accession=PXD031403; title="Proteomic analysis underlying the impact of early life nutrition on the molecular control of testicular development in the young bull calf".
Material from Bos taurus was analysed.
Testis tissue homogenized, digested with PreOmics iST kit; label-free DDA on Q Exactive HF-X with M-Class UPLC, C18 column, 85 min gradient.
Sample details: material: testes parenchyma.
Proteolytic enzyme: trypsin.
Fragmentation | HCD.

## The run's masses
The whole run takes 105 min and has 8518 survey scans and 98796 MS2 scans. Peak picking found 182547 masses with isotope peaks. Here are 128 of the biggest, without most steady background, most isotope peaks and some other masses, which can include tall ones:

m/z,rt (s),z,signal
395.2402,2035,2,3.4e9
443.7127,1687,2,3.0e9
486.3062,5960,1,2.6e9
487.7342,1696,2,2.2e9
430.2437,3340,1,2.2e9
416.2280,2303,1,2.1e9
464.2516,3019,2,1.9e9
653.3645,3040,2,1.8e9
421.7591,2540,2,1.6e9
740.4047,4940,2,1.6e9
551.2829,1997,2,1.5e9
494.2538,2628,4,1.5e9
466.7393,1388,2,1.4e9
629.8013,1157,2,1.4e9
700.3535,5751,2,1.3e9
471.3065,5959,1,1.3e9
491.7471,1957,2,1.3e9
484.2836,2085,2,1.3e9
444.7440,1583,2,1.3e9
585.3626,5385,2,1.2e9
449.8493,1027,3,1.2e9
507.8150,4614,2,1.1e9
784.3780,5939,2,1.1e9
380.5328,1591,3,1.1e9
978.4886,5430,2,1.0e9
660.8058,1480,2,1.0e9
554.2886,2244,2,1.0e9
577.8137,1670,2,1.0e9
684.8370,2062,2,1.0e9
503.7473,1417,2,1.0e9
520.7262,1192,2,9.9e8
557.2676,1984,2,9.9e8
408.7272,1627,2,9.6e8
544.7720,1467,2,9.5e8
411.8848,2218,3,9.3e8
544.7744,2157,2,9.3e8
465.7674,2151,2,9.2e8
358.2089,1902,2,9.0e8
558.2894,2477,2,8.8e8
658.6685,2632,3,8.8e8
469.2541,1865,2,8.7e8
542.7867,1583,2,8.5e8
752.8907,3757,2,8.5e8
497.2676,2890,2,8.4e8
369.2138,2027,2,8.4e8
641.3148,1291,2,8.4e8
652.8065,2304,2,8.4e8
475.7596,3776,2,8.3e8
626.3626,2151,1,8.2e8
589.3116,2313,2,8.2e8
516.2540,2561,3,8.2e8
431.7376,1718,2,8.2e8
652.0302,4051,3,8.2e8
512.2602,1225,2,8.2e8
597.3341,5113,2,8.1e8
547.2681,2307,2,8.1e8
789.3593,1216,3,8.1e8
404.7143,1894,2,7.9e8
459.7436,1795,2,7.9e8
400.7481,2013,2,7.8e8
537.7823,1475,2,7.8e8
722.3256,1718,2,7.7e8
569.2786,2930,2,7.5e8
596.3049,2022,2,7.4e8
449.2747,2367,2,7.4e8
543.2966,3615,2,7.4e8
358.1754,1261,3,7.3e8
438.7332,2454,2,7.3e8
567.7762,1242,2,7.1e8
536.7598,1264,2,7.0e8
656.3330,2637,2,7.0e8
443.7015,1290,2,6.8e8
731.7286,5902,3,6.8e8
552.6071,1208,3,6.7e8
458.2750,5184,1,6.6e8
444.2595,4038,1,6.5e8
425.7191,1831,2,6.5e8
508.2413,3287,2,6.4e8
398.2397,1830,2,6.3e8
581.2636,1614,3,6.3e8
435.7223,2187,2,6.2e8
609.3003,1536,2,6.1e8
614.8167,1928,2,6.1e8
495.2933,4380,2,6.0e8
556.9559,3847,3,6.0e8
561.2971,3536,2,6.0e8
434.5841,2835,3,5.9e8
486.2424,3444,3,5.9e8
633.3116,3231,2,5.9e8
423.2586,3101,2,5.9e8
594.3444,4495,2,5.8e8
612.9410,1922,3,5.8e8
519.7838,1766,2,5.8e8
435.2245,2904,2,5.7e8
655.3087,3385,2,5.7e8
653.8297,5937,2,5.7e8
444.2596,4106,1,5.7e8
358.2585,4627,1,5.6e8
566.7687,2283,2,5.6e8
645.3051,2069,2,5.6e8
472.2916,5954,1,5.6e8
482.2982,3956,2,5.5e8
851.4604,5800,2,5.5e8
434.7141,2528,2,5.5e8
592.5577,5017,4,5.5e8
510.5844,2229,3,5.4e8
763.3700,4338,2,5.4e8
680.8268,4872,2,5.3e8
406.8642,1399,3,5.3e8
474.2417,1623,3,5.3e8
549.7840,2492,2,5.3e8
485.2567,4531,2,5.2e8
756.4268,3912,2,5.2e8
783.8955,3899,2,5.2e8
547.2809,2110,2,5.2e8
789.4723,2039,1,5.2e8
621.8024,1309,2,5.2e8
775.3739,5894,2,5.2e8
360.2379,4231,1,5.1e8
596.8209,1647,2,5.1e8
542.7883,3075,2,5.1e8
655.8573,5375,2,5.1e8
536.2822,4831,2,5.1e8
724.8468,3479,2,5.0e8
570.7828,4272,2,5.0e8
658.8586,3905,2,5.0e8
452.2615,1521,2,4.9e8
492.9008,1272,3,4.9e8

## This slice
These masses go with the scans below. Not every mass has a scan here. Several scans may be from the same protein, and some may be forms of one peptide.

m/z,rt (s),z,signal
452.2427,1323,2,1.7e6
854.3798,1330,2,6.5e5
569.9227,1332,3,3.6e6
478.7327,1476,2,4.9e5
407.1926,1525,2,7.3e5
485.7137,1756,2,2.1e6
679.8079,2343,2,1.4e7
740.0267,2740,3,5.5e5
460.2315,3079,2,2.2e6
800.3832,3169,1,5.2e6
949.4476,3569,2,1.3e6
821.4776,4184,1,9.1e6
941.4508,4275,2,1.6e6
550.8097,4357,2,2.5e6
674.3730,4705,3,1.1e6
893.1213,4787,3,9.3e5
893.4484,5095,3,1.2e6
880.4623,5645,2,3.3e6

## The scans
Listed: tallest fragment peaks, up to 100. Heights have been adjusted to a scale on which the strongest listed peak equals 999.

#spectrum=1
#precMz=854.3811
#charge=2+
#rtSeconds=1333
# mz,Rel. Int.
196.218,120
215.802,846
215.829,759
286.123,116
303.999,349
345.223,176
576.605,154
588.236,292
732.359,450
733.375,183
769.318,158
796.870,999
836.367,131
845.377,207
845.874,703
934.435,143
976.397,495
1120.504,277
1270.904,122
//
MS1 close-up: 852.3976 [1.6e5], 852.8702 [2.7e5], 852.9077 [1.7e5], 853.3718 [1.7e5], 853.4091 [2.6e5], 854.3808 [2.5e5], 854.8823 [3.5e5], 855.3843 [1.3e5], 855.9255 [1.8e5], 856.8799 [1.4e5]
Fragment ions: 796.87 = y_16++, 845.87 = precursor-NH3++, 976.40 = b_10, 732.36 = y_7, 588.24 = b_6, 1120.50 = y_11, 845.38 = precursor-H2O++, 345.22 = y_3, 934.44 = y_9
Putative peptide: DSGRGDSVSDNGSEGLR
Confidence: probable, 90%
Source protein: Programmed cell death protein 4 (PDCD4, A4IFD1)

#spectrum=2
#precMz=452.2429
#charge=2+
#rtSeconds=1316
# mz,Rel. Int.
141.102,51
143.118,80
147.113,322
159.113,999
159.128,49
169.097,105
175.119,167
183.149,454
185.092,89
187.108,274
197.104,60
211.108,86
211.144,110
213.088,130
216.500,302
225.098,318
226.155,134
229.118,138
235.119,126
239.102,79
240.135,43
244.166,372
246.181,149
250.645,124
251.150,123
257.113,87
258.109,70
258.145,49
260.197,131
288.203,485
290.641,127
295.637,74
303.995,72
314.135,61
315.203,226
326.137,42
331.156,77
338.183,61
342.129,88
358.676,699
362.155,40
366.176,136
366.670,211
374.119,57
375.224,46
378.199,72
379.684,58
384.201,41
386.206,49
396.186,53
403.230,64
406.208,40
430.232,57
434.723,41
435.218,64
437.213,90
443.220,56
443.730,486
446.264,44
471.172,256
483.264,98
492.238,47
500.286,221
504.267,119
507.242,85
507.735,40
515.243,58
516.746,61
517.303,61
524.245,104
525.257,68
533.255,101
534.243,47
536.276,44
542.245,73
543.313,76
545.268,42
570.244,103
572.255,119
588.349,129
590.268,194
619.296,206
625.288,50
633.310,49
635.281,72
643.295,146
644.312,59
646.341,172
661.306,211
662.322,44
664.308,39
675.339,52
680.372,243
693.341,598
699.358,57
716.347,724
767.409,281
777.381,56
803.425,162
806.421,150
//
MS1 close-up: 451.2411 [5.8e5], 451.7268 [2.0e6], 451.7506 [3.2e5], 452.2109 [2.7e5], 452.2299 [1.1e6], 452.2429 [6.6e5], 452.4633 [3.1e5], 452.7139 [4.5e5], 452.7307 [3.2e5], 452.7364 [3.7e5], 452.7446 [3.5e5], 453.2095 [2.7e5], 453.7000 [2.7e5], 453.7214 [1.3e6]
Fragment ions: 443.73 = precursor-NH3++, 147.11 = y_1, 646.34 = y_5, 260.20 = y_2, 314.14 = b_5-NH3++, 517.30 = y_4, 515.24 = b_4, 258.15 = b_2, 240.14 = b_2-H2O
Putative peptide: EKEQEIK
Confidence: likely, 65%
Lower-ranked matches: PISVEGSSK (unlikely, 10%)
More than one sequence is compatible with the scan.
Source protein: HECT-type E3 ubiquitin transferase (HERC1, F1MNS0), if the peptide is right

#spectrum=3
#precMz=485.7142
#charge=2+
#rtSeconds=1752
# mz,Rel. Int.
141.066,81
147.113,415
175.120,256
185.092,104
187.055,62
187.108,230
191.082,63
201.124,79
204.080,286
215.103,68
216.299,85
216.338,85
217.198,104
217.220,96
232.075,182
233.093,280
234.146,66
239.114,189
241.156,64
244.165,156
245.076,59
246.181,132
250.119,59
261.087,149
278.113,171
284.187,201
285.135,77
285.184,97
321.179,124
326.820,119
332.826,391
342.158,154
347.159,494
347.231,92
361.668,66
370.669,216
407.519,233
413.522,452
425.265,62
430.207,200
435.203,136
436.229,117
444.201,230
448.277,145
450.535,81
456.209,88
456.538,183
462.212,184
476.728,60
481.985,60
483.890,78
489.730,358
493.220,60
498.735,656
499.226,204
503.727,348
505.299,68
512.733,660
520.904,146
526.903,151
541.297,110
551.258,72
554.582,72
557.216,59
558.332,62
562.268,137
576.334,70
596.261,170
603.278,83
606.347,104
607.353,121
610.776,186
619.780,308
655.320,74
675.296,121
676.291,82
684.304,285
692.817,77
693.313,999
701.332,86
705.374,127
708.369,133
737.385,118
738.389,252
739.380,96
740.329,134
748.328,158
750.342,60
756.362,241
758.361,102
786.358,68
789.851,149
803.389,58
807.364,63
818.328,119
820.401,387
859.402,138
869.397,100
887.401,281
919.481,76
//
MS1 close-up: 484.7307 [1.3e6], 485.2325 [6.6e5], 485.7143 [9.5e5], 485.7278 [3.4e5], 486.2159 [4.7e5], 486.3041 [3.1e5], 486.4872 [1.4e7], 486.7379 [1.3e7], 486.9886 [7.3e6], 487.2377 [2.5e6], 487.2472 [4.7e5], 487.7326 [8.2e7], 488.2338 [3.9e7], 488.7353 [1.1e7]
Fragment ions: 693.31 = y_5, 347.16 = y_5++, 175.12 = y_1, 278.11 = b_2, 596.26 = y_4, 261.09 = b_2-NH3, 436.23 = y_3, 676.29 = y_5-NH3, 807.36 = y_6, 250.12 = a_2
Putative peptide: YNPC(+57.02)FNR
Confidence: confident, 99%
Source protein: 3 beta-hydroxysteroid dehydrogenase/Delta 5-->4-isomerase (HSD3B, P14893)
Likely co-fragmented peptide: HTTERDFHVDEQTTVK, 4+, precursor 486.49. Ions: 147.11 = y_1, 239.11 = b_2, 246.18 = y_2, 347.23 = y_3, 448.28 = y_4, 576.33 = y_5, 705.37 = y_6, 740.33 = b_6, 820.40 = y_7, 887.40 = b_7

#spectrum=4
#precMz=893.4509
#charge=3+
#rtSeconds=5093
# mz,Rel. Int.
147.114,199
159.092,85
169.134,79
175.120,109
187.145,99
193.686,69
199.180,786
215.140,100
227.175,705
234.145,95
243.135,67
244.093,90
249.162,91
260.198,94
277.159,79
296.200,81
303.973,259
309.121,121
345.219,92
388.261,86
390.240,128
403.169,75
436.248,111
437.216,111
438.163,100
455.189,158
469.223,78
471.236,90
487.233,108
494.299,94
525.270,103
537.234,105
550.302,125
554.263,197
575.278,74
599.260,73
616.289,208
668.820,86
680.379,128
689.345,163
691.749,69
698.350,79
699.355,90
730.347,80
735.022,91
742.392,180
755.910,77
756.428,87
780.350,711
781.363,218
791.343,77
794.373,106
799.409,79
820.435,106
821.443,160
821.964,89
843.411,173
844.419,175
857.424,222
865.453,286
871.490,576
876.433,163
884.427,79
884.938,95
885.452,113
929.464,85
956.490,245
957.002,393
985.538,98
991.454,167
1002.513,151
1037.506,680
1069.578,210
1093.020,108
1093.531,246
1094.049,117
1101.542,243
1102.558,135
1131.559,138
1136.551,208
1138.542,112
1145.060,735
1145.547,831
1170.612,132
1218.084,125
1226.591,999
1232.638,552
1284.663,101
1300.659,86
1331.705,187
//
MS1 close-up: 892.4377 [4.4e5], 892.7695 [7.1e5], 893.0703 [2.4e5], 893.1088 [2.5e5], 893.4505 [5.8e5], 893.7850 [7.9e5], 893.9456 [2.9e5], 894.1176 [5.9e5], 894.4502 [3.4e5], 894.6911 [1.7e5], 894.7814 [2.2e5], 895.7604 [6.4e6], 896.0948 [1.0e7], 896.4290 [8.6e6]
Fragment ions: 1226.59 = y_22++, 199.18 = a_2, 1145.06 = y_21++, 227.18 = b_2, 871.49 = y_8, 957.00 = y_18++, 1093.53 = y_20-NH3++ iso1, 1101.54 = y_20++, 1136.55 = y_21-NH3++, 147.11 = y_1, 821.44 = y_15++, 1170.61 = y_11, 390.24 = b_3, 1218.08 = y_22-NH3++, 436.25 = y_8++, 1093.02 = y_20-NH3++, 985.54 = y_9, 260.20 = y_2, 756.43 = y_7-H2O, 755.91 = y_14++, 403.17 = int. GDVM
Putative peptide: ILYSQ(+0.98)C(+57.02)GDVMRALGQNPTNAEVLK
Confidence: probable, 85%
Source protein: Myosin light polypeptide 6 (MYL6, P60661)

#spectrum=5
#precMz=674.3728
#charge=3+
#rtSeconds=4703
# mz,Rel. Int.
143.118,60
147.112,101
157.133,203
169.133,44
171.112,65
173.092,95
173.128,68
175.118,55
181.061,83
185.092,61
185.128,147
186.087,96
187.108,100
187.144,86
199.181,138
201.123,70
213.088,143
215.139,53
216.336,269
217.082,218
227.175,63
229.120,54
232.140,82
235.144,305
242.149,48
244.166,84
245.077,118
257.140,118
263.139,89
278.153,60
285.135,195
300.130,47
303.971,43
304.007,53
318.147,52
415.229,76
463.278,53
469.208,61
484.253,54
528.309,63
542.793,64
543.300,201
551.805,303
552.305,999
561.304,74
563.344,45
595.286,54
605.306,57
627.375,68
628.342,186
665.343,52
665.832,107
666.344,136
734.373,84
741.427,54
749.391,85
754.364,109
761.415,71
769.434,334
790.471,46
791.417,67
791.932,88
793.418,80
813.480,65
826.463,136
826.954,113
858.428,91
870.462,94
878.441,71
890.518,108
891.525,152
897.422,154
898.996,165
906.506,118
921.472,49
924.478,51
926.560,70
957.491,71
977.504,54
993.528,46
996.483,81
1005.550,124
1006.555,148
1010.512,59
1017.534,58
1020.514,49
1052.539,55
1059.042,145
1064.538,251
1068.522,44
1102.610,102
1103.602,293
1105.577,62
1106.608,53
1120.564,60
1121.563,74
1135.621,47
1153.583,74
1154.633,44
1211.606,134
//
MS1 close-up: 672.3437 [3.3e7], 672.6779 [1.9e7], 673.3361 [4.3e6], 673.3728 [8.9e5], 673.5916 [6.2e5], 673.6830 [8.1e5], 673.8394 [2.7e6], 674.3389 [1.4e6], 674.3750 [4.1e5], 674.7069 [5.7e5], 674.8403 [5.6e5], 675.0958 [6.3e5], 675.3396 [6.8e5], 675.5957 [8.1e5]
Fragment ions: 769.43 = y_14++, 157.13 = a_2, 185.13 = b_2, 826.46 = y_15++, 147.11 = y_1, 244.17 = y_2, 996.48 = b_10, 415.23 = y_4, 926.56 = y_8, 627.38 = y_6, 813.48 = y_7, 528.31 = y_5, 484.25 = b_5, 242.15 = b_3
Putative peptide: ALGQNPTNAEVLK(+58.01)VLGNPK
Confidence: possible, 40%
Source protein: Myosin light polypeptide 6 (MYL6, P60661), if the peptide is right

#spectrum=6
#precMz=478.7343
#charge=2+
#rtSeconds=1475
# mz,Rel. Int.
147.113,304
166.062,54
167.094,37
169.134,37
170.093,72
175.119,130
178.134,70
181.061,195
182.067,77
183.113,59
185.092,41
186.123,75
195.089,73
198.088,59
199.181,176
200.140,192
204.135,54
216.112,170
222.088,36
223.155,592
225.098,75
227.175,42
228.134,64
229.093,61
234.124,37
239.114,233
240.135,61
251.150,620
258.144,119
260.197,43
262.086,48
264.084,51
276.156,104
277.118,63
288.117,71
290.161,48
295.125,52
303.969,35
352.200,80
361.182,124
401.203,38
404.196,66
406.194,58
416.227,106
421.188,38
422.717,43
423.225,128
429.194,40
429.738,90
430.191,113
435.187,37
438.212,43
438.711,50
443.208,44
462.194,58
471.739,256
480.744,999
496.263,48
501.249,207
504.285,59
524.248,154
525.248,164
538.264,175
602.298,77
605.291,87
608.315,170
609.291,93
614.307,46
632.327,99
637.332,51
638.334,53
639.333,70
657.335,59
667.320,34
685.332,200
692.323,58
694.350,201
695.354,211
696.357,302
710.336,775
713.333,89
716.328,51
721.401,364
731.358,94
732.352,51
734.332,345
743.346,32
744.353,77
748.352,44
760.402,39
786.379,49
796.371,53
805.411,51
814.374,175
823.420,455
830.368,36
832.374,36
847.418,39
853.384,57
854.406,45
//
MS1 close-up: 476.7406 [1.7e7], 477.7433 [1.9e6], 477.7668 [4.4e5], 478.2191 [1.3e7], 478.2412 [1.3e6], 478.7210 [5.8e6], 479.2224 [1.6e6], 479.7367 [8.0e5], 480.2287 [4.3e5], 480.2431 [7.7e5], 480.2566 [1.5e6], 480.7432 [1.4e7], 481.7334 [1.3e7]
Fragment ions: nothing assigned
Putative peptide: no peptide assigned

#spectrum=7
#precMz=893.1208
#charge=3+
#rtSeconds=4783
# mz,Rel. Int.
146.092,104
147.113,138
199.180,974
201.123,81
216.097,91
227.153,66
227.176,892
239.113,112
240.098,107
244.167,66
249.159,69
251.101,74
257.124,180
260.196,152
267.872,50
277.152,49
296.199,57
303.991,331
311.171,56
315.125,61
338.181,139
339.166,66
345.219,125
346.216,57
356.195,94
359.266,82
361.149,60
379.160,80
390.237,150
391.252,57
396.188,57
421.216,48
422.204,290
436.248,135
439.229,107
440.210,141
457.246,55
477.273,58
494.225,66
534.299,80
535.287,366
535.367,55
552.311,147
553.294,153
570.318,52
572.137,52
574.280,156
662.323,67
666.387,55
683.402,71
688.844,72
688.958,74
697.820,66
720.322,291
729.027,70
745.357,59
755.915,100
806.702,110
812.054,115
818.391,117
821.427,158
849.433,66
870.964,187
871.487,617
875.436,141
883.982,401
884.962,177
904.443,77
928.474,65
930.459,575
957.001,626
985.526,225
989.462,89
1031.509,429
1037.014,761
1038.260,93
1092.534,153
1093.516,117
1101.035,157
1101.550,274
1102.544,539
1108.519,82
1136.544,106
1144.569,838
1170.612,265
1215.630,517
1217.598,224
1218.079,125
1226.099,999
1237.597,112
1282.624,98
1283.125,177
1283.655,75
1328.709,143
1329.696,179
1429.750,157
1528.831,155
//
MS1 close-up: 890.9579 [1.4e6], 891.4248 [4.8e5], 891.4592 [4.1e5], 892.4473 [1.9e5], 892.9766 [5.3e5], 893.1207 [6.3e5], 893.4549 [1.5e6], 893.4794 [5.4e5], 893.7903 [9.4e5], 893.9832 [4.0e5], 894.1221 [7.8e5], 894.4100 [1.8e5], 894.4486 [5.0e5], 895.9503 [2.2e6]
Compared with scan 4, this peptide measures about 0.99 Da lighter. Shared peaks include that scan's y_2, y_8, y_8++, y_9, y_11, y_14++, y_15++ and y_18++. Moved by the same mass, divided by the ion's charge: that scan's y_20++ to 1101.04, y_21++ to 1144.57, y_22++ to 1226.10.
Fragment ions: 1226.10 = y_22++, 199.18 = a_2, 227.18 = b_2, 1144.57 = y_21++, 1037.01 = y_19++, 957.00 = y_18++, 871.49 = y_8, 1170.61 = y_11, 985.53 = y_9, 1217.60 = y_22-NH3++, 870.96 = y_16++, 1283.13 = y_23++ iso1, 821.43 = y_15++, 1101.04 = y_20++, 1092.53 = y_20-NH3++, 260.20 = y_2, 390.24 = b_3, 147.11 = y_1, 436.25 = y_8++, 755.92 = y_14++, 1282.62 = y_23++, 216.10 = int. SQ, 359.27 = y_3, 379.16 = int. YSQ, 251.10 = int. YS, 249.16 = int. LY-CO, 662.32 = b_11++, 697.82 = b_12++, 928.47 = y_17++, 361.15 = int. YSQ-H2O, 745.36 = b_13-H2O++, 477.27 = b_4, 277.15 = int. LY
Putative peptide: ILYSQC(+57.02)GDVMRALGQNPTNAEVLK
Confidence: confident, 99%
Source protein: Myosin light polypeptide 6 (MYL6, P60661)
Likely co-fragmented peptide: QQVTILATPLPEESMK, 2+, precursor 892.98. Ions: 257.12 = b_2, 356.20 = b_3, 494.23 = y_4, 720.32 = y_6, 930.46 = y_8, 1031.51 = y_9, 1102.54 = y_10, 1215.63 = y_11, 1328.71 = y_12, 1429.75 = y_13, 1528.83 = y_14

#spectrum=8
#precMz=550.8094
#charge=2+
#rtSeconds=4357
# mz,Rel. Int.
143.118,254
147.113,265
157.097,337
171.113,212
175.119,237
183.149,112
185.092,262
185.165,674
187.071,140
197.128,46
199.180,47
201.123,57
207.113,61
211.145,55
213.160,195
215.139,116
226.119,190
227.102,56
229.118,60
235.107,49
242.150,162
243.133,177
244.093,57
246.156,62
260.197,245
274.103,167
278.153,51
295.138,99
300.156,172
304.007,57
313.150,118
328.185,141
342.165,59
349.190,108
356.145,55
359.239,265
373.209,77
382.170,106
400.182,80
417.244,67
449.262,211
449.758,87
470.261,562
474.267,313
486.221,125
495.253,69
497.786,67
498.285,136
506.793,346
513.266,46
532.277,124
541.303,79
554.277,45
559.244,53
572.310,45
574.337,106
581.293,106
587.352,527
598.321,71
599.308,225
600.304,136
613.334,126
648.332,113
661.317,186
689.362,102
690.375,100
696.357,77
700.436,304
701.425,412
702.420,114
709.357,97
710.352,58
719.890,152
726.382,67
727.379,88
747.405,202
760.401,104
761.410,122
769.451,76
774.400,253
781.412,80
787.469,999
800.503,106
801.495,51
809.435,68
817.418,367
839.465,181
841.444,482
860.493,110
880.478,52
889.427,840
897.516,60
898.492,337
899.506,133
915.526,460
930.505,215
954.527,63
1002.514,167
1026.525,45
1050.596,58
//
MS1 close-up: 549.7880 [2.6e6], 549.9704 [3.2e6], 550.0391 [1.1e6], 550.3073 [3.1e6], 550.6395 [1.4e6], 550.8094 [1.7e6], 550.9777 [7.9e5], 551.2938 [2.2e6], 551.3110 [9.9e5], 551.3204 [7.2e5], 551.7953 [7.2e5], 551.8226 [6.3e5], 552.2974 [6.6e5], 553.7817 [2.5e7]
Fragment ions: 817.42 = y_8, 147.11 = y_1, 143.12 = a_2, 260.20 = y_2, 930.51 = y_9, 171.11 = b_2, 574.34 = y_5, 760.40 = y_7, 689.36 = y_6
Putative peptide: AVLGAN(+0.98)GWALK
Confidence: probable, 90%
Source protein: 3 beta-hydroxysteroid dehydrogenase/Delta 5-->4-isomerase (HSD3B, P14893)
Likely co-fragmented peptide: SPQSLLDLAR, 2+, precursor 550.31. Ions: 175.12 = y_1, 185.09 = b_2, 246.16 = y_2, 313.15 = b_3, 359.24 = y_3, 400.18 = b_4, 474.27 = y_4, 513.27 = b_5, 587.35 = y_5, 700.44 = y_6, 787.47 = y_7, 915.53 = y_8

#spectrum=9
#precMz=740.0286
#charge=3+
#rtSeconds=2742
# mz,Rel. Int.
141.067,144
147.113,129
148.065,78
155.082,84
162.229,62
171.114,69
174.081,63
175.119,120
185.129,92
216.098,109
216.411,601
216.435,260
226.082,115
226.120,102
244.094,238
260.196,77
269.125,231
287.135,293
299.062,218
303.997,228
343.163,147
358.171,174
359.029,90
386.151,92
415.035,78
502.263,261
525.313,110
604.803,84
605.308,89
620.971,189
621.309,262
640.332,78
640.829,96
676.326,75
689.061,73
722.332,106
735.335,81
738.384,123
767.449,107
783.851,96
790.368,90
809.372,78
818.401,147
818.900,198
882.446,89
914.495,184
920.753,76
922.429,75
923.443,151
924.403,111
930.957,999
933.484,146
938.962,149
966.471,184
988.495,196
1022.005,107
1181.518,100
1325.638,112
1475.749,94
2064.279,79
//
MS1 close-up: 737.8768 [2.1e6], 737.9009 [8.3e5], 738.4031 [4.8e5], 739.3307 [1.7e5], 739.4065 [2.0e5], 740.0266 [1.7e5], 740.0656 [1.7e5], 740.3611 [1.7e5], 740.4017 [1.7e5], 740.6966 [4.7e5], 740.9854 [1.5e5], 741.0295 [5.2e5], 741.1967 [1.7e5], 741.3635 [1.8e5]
Fragment ions: 930.96 = y_16++, 287.14 = b_3, 502.26 = y_4, 269.13 = b_3-H2O, 818.90 = y_14++ iso1, 966.47 = y_17++, 358.17 = b_4, 343.16 = int. LDN, 818.40 = y_14++, 141.07 = b_2-H2O, 738.38 = y_13++, 175.12 = y_1, 640.83 = y_11++ iso1, 1475.75 = y_13, 386.15 = int. PQC(+57.02), 605.31 = y_10++ iso1, 604.80 = y_10++, 640.33 = y_11++, 809.37 = b_15++
Putative peptide: GTQAPQC(+57.02)PVAHLDNQVPTER
Confidence: probable, 90%
Source protein: Small ribosomal subunit protein mS29 (DAP3, A0A452DHU5)

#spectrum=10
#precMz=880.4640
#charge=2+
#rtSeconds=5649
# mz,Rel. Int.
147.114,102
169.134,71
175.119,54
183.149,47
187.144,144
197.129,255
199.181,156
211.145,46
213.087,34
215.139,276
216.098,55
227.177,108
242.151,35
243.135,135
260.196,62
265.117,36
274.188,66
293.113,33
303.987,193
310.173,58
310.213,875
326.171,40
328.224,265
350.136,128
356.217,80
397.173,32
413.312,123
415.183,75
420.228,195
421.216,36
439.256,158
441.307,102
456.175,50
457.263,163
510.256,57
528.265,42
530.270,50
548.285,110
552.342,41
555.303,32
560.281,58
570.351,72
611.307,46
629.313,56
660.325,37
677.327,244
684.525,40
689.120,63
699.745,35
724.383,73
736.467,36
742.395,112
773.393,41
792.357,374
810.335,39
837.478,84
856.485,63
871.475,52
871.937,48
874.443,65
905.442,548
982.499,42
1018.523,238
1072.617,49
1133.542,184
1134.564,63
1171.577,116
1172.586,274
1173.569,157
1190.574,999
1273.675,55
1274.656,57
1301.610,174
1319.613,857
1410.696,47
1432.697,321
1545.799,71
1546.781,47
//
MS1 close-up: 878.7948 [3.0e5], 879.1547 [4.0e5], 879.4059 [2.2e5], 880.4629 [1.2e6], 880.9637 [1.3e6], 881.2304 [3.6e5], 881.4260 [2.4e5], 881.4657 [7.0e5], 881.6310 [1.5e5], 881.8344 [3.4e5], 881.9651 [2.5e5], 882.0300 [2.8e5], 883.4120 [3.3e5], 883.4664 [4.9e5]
Fragment ions: 1190.57 = y_10, 310.21 = b_3-H2O, 1319.61 = y_11, 905.44 = y_7, 792.36 = y_6, 1432.70 = y_12, 215.14 = b_2, 328.22 = b_3, 197.13 = b_2-H2O, 677.33 = y_5, 1018.52 = y_8, 420.23 = y_3, 1133.54 = y_9, 1301.61 = y_11-H2O, 457.26 = int. TLLE, 199.18 = int. LL-CO, 187.14 = a_2, 243.14 = int. LE, 413.31 = a_4, 742.40 = b_7, 548.29 = y_4, 227.18 = int. LL, 147.11 = y_1, 441.31 = b_4, 837.48 = b_8-H2O, 356.22 = int. LLE, 415.18 = int. LEGD, 724.38 = b_7-H2O, 570.35 = b_5, 1545.80 = y_13, 260.20 = y_2, 871.94 = precursor-NH3++, 773.39 = y_13++, 552.34 = b_5-H2O
Putative peptide: LTLLEGDILDEQC(+57.02)LK
Confidence: confident, 99%
Source protein: 3 beta-hydroxysteroid dehydrogenase/Delta 5-->4-isomerase (HSD3B, P14893)

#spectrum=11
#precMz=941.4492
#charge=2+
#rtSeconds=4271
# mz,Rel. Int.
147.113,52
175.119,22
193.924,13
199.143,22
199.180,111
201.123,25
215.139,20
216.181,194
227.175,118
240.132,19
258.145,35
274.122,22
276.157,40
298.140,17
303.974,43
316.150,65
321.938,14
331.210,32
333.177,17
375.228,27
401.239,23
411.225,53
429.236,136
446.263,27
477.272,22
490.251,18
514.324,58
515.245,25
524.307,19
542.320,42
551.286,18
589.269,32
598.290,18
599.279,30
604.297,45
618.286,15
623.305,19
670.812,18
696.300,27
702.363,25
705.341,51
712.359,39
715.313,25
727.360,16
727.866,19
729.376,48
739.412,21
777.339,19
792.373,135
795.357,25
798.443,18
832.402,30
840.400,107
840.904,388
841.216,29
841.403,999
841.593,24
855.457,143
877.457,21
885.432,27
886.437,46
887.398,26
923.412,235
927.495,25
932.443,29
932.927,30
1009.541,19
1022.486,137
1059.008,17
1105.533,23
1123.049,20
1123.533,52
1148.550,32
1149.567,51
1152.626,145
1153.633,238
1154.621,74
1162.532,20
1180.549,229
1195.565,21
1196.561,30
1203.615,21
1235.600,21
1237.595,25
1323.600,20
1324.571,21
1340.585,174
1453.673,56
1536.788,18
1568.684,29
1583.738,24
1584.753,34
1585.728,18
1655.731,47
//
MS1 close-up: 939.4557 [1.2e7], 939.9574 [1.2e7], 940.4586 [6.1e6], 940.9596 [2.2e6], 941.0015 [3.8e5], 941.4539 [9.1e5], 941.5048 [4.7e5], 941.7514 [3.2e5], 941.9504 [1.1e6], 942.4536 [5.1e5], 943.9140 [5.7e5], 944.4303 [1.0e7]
Fragment ions: 923.41 = y_8, 1180.55 = y_11, 1340.59 = y_12, 1022.49 = y_9, 429.24 = b_4, 792.37 = y_7, 227.18 = b_2, 199.18 = a_2, 316.15 = int. LSD, 514.32 = a_5, 1453.67 = y_13, 411.23 = b_4-H2O, 1123.53 = y_10, 147.11 = y_1, 705.34 = y_6, 1655.73 = y_15, 604.30 = y_5, 542.32 = b_5, 276.16 = y_2, 258.15 = y_2-H2O, 932.93 = precursor-NH3++, 932.44 = precursor-H2O++, 1568.68 = y_14, 375.23 = y_3, 1105.53 = y_10-H2O, 401.24 = a_4, 1162.53 = y_11-H2O, 524.31 = b_5-H2O, 490.25 = y_4, 298.14 = int. LSD-H2O
Putative peptide: LLSDLC(+57.02)GTVMSTNDVEK
Confidence: confident, 99%
Source protein: Programmed cell death protein 4 (PDCD4, A4IFD1)

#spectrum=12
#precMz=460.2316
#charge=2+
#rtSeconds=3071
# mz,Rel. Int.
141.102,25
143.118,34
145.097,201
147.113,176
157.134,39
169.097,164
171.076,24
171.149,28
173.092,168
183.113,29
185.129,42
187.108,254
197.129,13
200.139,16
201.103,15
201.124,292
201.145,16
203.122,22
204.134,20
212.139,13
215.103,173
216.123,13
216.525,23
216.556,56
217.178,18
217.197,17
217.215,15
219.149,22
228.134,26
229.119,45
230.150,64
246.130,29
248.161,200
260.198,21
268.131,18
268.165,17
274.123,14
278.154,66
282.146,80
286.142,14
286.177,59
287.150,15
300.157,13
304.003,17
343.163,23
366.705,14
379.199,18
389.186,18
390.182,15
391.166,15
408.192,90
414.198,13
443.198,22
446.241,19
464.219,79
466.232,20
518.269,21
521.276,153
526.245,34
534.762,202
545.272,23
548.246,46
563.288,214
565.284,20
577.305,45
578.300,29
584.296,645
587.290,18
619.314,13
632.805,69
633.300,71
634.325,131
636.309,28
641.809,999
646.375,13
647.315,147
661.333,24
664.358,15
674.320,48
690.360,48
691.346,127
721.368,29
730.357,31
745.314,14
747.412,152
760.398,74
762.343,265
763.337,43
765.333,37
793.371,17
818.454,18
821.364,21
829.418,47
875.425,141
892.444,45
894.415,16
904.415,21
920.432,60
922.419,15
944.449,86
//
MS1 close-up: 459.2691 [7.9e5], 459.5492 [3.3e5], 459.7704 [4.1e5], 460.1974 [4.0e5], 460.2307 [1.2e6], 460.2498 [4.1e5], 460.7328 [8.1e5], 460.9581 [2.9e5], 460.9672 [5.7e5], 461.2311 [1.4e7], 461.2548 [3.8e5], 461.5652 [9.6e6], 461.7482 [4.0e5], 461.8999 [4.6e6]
Fragment ions: 201.12 = a_2, 147.11 = y_1, 691.35 = y_6, 464.22 = y_4, 278.15 = y_2, 674.32 = y_6-NH3, 229.12 = b_2, 577.31 = y_5, 343.16 = b_3, 389.19 = y_3-H2O
Putative peptide: DLNLGEMK
Confidence: probable, 90%
Source protein: Programmed cell death protein 4 (PDCD4, A4IFD1)

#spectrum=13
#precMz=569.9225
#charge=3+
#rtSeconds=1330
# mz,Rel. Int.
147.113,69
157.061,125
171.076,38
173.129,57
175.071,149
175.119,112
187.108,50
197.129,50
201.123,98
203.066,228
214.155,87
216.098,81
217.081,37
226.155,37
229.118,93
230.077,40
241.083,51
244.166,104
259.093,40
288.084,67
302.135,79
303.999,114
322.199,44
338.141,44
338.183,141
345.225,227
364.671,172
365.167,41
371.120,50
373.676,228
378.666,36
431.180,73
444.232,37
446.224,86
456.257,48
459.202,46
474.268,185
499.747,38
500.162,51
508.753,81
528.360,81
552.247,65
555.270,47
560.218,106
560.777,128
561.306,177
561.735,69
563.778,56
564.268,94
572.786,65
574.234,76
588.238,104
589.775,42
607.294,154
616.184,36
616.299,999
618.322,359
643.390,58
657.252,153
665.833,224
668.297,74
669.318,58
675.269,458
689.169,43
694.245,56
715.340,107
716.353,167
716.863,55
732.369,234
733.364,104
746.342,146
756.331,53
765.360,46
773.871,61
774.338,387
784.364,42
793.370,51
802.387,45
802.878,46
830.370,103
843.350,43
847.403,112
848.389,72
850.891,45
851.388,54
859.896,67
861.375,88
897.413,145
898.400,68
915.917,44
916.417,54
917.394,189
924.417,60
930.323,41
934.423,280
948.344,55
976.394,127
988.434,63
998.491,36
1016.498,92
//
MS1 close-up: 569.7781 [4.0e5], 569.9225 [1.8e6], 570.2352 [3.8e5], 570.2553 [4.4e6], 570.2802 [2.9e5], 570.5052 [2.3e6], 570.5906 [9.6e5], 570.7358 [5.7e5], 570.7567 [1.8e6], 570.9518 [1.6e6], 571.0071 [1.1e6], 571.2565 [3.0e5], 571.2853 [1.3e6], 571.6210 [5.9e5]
The same neutral mass as scan 1, at another charge and at about the same time. The peaks in common include that scan's b_6, b_10, y_3, y_7 and y_9.
Fragment ions: 675.27 = b_7, 774.34 = b_8, 618.32 = y_6, 934.42 = y_9, 732.37 = y_7, 203.07 = b_2, 345.23 = y_3, 917.39 = y_9-NH3, 474.27 = y_4, 561.31 = y_5, 657.25 = b_7-H2O, 175.07 = a_2, 746.34 = a_8, 976.39 = b_10, 175.12 = y_1, 715.34 = y_7-NH3, 588.24 = b_6, 830.37 = y_8-NH3, 861.38 = b_9, 574.23 = b_12++, 552.25 = y_11-NH3++, 916.42 = y_9-H2O, 756.33 = b_8-H2O, 187.11 = int. SV, 456.26 = y_4-H2O, 459.20 = y_9-NH3++, 338.14 = b_7++, 843.35 = b_9-H2O, 230.08 = int. DN, 217.08 = int. SE, 378.67 = b_8-H2O++
Putative peptide: DSGRGDSVSDNGSEGLR
Confidence: confident, 99%
Source protein: Programmed cell death protein 4 (PDCD4, A4IFD1)
Likely co-fragmented peptide: SDVEEDGDTVSQEEDDRKPK, 4+, precursor 570.26. Ions: 147.11 = y_1, 244.17 = y_2, 302.14 = b_3, 431.18 = b_4, 528.36 = y_4, 560.22 = b_5, 643.39 = y_5, 948.34 = b_9, 1016.50 = y_8

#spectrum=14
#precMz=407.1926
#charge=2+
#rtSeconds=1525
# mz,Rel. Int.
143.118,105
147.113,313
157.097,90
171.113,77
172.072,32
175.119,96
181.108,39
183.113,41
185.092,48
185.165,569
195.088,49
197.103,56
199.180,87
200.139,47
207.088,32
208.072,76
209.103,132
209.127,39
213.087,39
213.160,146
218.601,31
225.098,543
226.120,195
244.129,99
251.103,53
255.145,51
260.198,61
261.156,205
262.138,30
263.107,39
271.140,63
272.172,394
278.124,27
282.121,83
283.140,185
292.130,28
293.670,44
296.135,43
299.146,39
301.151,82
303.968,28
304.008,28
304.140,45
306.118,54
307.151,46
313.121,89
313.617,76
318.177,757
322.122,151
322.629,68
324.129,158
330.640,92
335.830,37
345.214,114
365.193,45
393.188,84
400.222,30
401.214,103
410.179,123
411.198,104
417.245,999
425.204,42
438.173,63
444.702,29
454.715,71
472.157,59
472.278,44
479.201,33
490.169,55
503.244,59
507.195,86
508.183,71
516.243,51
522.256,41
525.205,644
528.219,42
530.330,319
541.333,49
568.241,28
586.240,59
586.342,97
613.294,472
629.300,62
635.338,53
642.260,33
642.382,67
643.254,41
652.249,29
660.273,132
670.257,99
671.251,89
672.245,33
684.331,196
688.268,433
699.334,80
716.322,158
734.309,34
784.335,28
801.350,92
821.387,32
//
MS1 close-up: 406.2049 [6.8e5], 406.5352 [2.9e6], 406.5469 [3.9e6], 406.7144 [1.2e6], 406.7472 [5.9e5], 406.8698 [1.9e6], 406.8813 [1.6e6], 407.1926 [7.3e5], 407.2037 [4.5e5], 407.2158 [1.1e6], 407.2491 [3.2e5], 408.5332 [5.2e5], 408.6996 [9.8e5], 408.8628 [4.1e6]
Fragment ions: 147.11 = y_1, 716.32 = y_6, 244.13 = y_2-H2O, 157.10 = a_2, 629.30 = y_5, 185.09 = b_2, 425.20 = y_3, 262.14 = y_2, 278.12 = y_4-NH3++
Putative peptide: PSGFYDK
Confidence: possible, 45%
Source protein: NADH dehydrogenase [ubiquinone] 1 beta subcomplex subunit 5, mitochondrial (NDUFB5, Q02380), if the peptide is right

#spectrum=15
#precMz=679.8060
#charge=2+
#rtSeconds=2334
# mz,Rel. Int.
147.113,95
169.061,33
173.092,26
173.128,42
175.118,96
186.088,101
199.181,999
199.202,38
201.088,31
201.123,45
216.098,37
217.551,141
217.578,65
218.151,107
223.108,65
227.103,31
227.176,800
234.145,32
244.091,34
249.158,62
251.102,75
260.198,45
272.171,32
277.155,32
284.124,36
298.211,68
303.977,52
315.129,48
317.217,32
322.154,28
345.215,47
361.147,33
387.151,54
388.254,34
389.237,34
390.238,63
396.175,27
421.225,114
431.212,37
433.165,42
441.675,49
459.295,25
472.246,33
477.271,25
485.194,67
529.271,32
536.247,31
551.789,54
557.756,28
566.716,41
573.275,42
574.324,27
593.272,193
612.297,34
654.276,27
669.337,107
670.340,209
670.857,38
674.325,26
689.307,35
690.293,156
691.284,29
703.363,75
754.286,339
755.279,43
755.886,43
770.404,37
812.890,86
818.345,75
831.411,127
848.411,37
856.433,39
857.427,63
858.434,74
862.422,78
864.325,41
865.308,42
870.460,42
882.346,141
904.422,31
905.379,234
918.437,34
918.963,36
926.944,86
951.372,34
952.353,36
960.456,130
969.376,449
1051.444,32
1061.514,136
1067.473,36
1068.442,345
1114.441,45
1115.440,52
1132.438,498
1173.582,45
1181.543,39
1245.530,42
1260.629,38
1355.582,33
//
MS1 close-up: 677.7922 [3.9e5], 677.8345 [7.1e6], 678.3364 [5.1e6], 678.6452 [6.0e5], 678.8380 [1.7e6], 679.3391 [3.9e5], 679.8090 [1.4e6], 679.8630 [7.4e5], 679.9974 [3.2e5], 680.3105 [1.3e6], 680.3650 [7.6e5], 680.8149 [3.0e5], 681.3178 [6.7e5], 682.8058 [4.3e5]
Against scan 4, this peptide measures about 1319.73 Da lighter. Shared peaks include scan 4's b_2 and b_3. Moved by the same mass, divided by the ion's charge: scan 4's y_20++ to 441.68 (y_7++ here), y_21++ to 485.19 (y_8++ here), y_22++ to 566.72 (y_9++ here).
Fragment ions: 199.18 = a_2, 227.18 = b_2, 1132.44 = y_9, 969.38 = y_8, 1068.44 = y_9-CH4SO, 905.38 = y_8-CH4SO, 593.27 = y_5, 882.35 = y_7, 421.23 = y_3, 175.12 = y_1, 818.35 = y_7-CH4SO, 251.10 = int. YS, 485.19 = y_8++, 223.11 = int. YS-CO, 390.24 = b_3, 249.16 = int. LY-CO, 1115.44 = y_9-H2O iso1, 441.68 = y_7++, 1114.44 = y_9-H2O, 865.31 = y_7-NH3, 1245.53 = y_10, 433.17 = y_7-NH3++, 566.72 = y_9++, 864.33 = y_7-H2O, 952.35 = y_8-NH3, 689.31 = y_6-CH4SO, 951.37 = y_8-H2O, 529.27 = y_5-CH4SO, 277.16 = int. LY, 536.25 = y_4, 322.15 = y_2, 477.27 = b_4
Putative peptide: ILYSQ(+0.98)C(+57.02)GDVM(+15.99)R
Confidence: probable, 85%
Source protein: Myosin light polypeptide 6 (MYL6, P60661)

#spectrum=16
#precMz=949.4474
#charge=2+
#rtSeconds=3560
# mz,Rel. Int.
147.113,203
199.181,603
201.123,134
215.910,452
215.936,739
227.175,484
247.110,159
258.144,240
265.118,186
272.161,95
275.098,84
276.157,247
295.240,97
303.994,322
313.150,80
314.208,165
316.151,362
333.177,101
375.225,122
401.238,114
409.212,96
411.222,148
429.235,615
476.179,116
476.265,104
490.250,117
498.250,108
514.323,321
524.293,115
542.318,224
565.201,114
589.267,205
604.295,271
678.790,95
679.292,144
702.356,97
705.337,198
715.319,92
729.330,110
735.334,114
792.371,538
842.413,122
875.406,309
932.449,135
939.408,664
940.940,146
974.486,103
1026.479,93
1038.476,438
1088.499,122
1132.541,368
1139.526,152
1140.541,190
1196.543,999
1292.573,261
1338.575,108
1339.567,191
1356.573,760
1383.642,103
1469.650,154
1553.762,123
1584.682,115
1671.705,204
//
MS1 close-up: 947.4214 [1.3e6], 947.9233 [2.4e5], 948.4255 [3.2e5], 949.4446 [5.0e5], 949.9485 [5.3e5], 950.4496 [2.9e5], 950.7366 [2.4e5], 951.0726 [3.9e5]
Against scan 11, the neutral mass is about 16.00 Da heavier. Shared peaks include that scan's b_5, y_1, y_2, y_3, y_4, y_5, y_6 and y_7. Shifted by that mass: that scan's y_8 to 939.41, y_9 to 1038.48, y_10 to 1139.53, y_11 to 1196.54, y_12 to 1356.57.
Fragment ions: 1196.54 = y_11, 1356.57 = y_12, 939.41 = y_8, 429.24 = b_4, 199.18 = a_2, 792.37 = y_7, 227.18 = b_2, 1038.48 = y_9, 1132.54 = y_11-CH4SO, 316.15 = int. LSD, 514.32 = a_5, 875.41 = y_8-CH4SO, 604.30 = y_5, 1292.57 = y_12-CH4SO, 276.16 = y_2, 258.14 = y_2-H2O, 542.32 = b_5, 1671.71 = y_15, 147.11 = y_1, 705.34 = y_6, 1339.57 = y_12-NH3, 314.21 = b_3, 247.11 = int. VM(+15.99), 1469.65 = y_13, 1139.53 = y_10, 411.22 = b_4-H2O, 940.94 = precursor-NH3++, 679.29 = y_12++ iso1, 201.12 = int. LS, 842.41 = b_8-H2O, 375.23 = y_3, 1088.50 = b_10-H2O, 490.25 = y_4, 476.18 = int. SDLC(+57.02), 1584.68 = y_14, 401.24 = a_4, 735.33 = y_13++, 1338.58 = y_12-H2O, 702.36 = b_6, 678.79 = y_12++
Putative peptide: LLSDLC(+57.02)GTVM(+15.99)STNDVEK
Confidence: confident, 99%
Source protein: Programmed cell death protein 4 (PDCD4, A4IFD1)

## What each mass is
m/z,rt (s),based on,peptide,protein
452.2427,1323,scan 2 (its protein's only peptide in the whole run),EKEQEIK (uncertain),"HERC1, if the peptide is right (rests on one peptide)"
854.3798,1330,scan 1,DSGRGDSVSDNGSEGLR,PDCD4
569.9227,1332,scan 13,DSGRGDSVSDNGSEGLR,PDCD4
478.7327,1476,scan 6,unknown,-
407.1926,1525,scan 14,PSGFYDK (only a guess),"NDUFB5, if the peptide is right"
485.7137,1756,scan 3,YNPC(+57.02)FNR,HSD3B
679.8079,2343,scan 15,ILYSQ(+0.98)C(+57.02)GDVM(+15.99)R,MYL6
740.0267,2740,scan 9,GTQAPQC(+57.02)PVAHLDNQVPTER,DAP3
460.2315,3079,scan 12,DLNLGEMK,PDCD4
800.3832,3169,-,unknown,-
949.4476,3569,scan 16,LLSDLC(+57.02)GTVM(+15.99)STNDVEK,PDCD4
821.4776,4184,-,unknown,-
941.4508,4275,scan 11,LLSDLC(+57.02)GTVMSTNDVEK,PDCD4
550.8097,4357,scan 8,AVLGAN(+0.98)GWALK,HSD3B
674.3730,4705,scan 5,ALGQNPTNAEVLK(+58.01)VLGNPK (only a guess),"MYL6, if the peptide is right"
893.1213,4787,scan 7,ILYSQC(+57.02)GDVMRALGQNPTNAEVLK,MYL6
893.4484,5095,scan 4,ILYSQ(+0.98)C(+57.02)GDVMRALGQNPTNAEVLK,MYL6
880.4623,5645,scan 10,LTLLEGDILDEQC(+57.02)LK,HSD3B

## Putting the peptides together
- Scans 1, 11, 12, 13 and 16: 3 peptides of Programmed cell death protein 4 (PDCD4, A4IFD1). These scans cover residues 70-86, 190-197 and 222-238 of its 469 residues.
- Scans 3, 8 and 10: 3 peptides of 3 beta-hydroxysteroid dehydrogenase/Delta 5-->4-isomerase (HSD3B, P14893). These scans cover residues 56-70, 165-175 and 311-317 of its 373 residues.
- Scans 4, 7 and 15: 2 peptides of Myosin light polypeptide 6 (MYL6, P60661). These scans cover residues 27-50 of its 151 residues. Scan 5 may belong here too.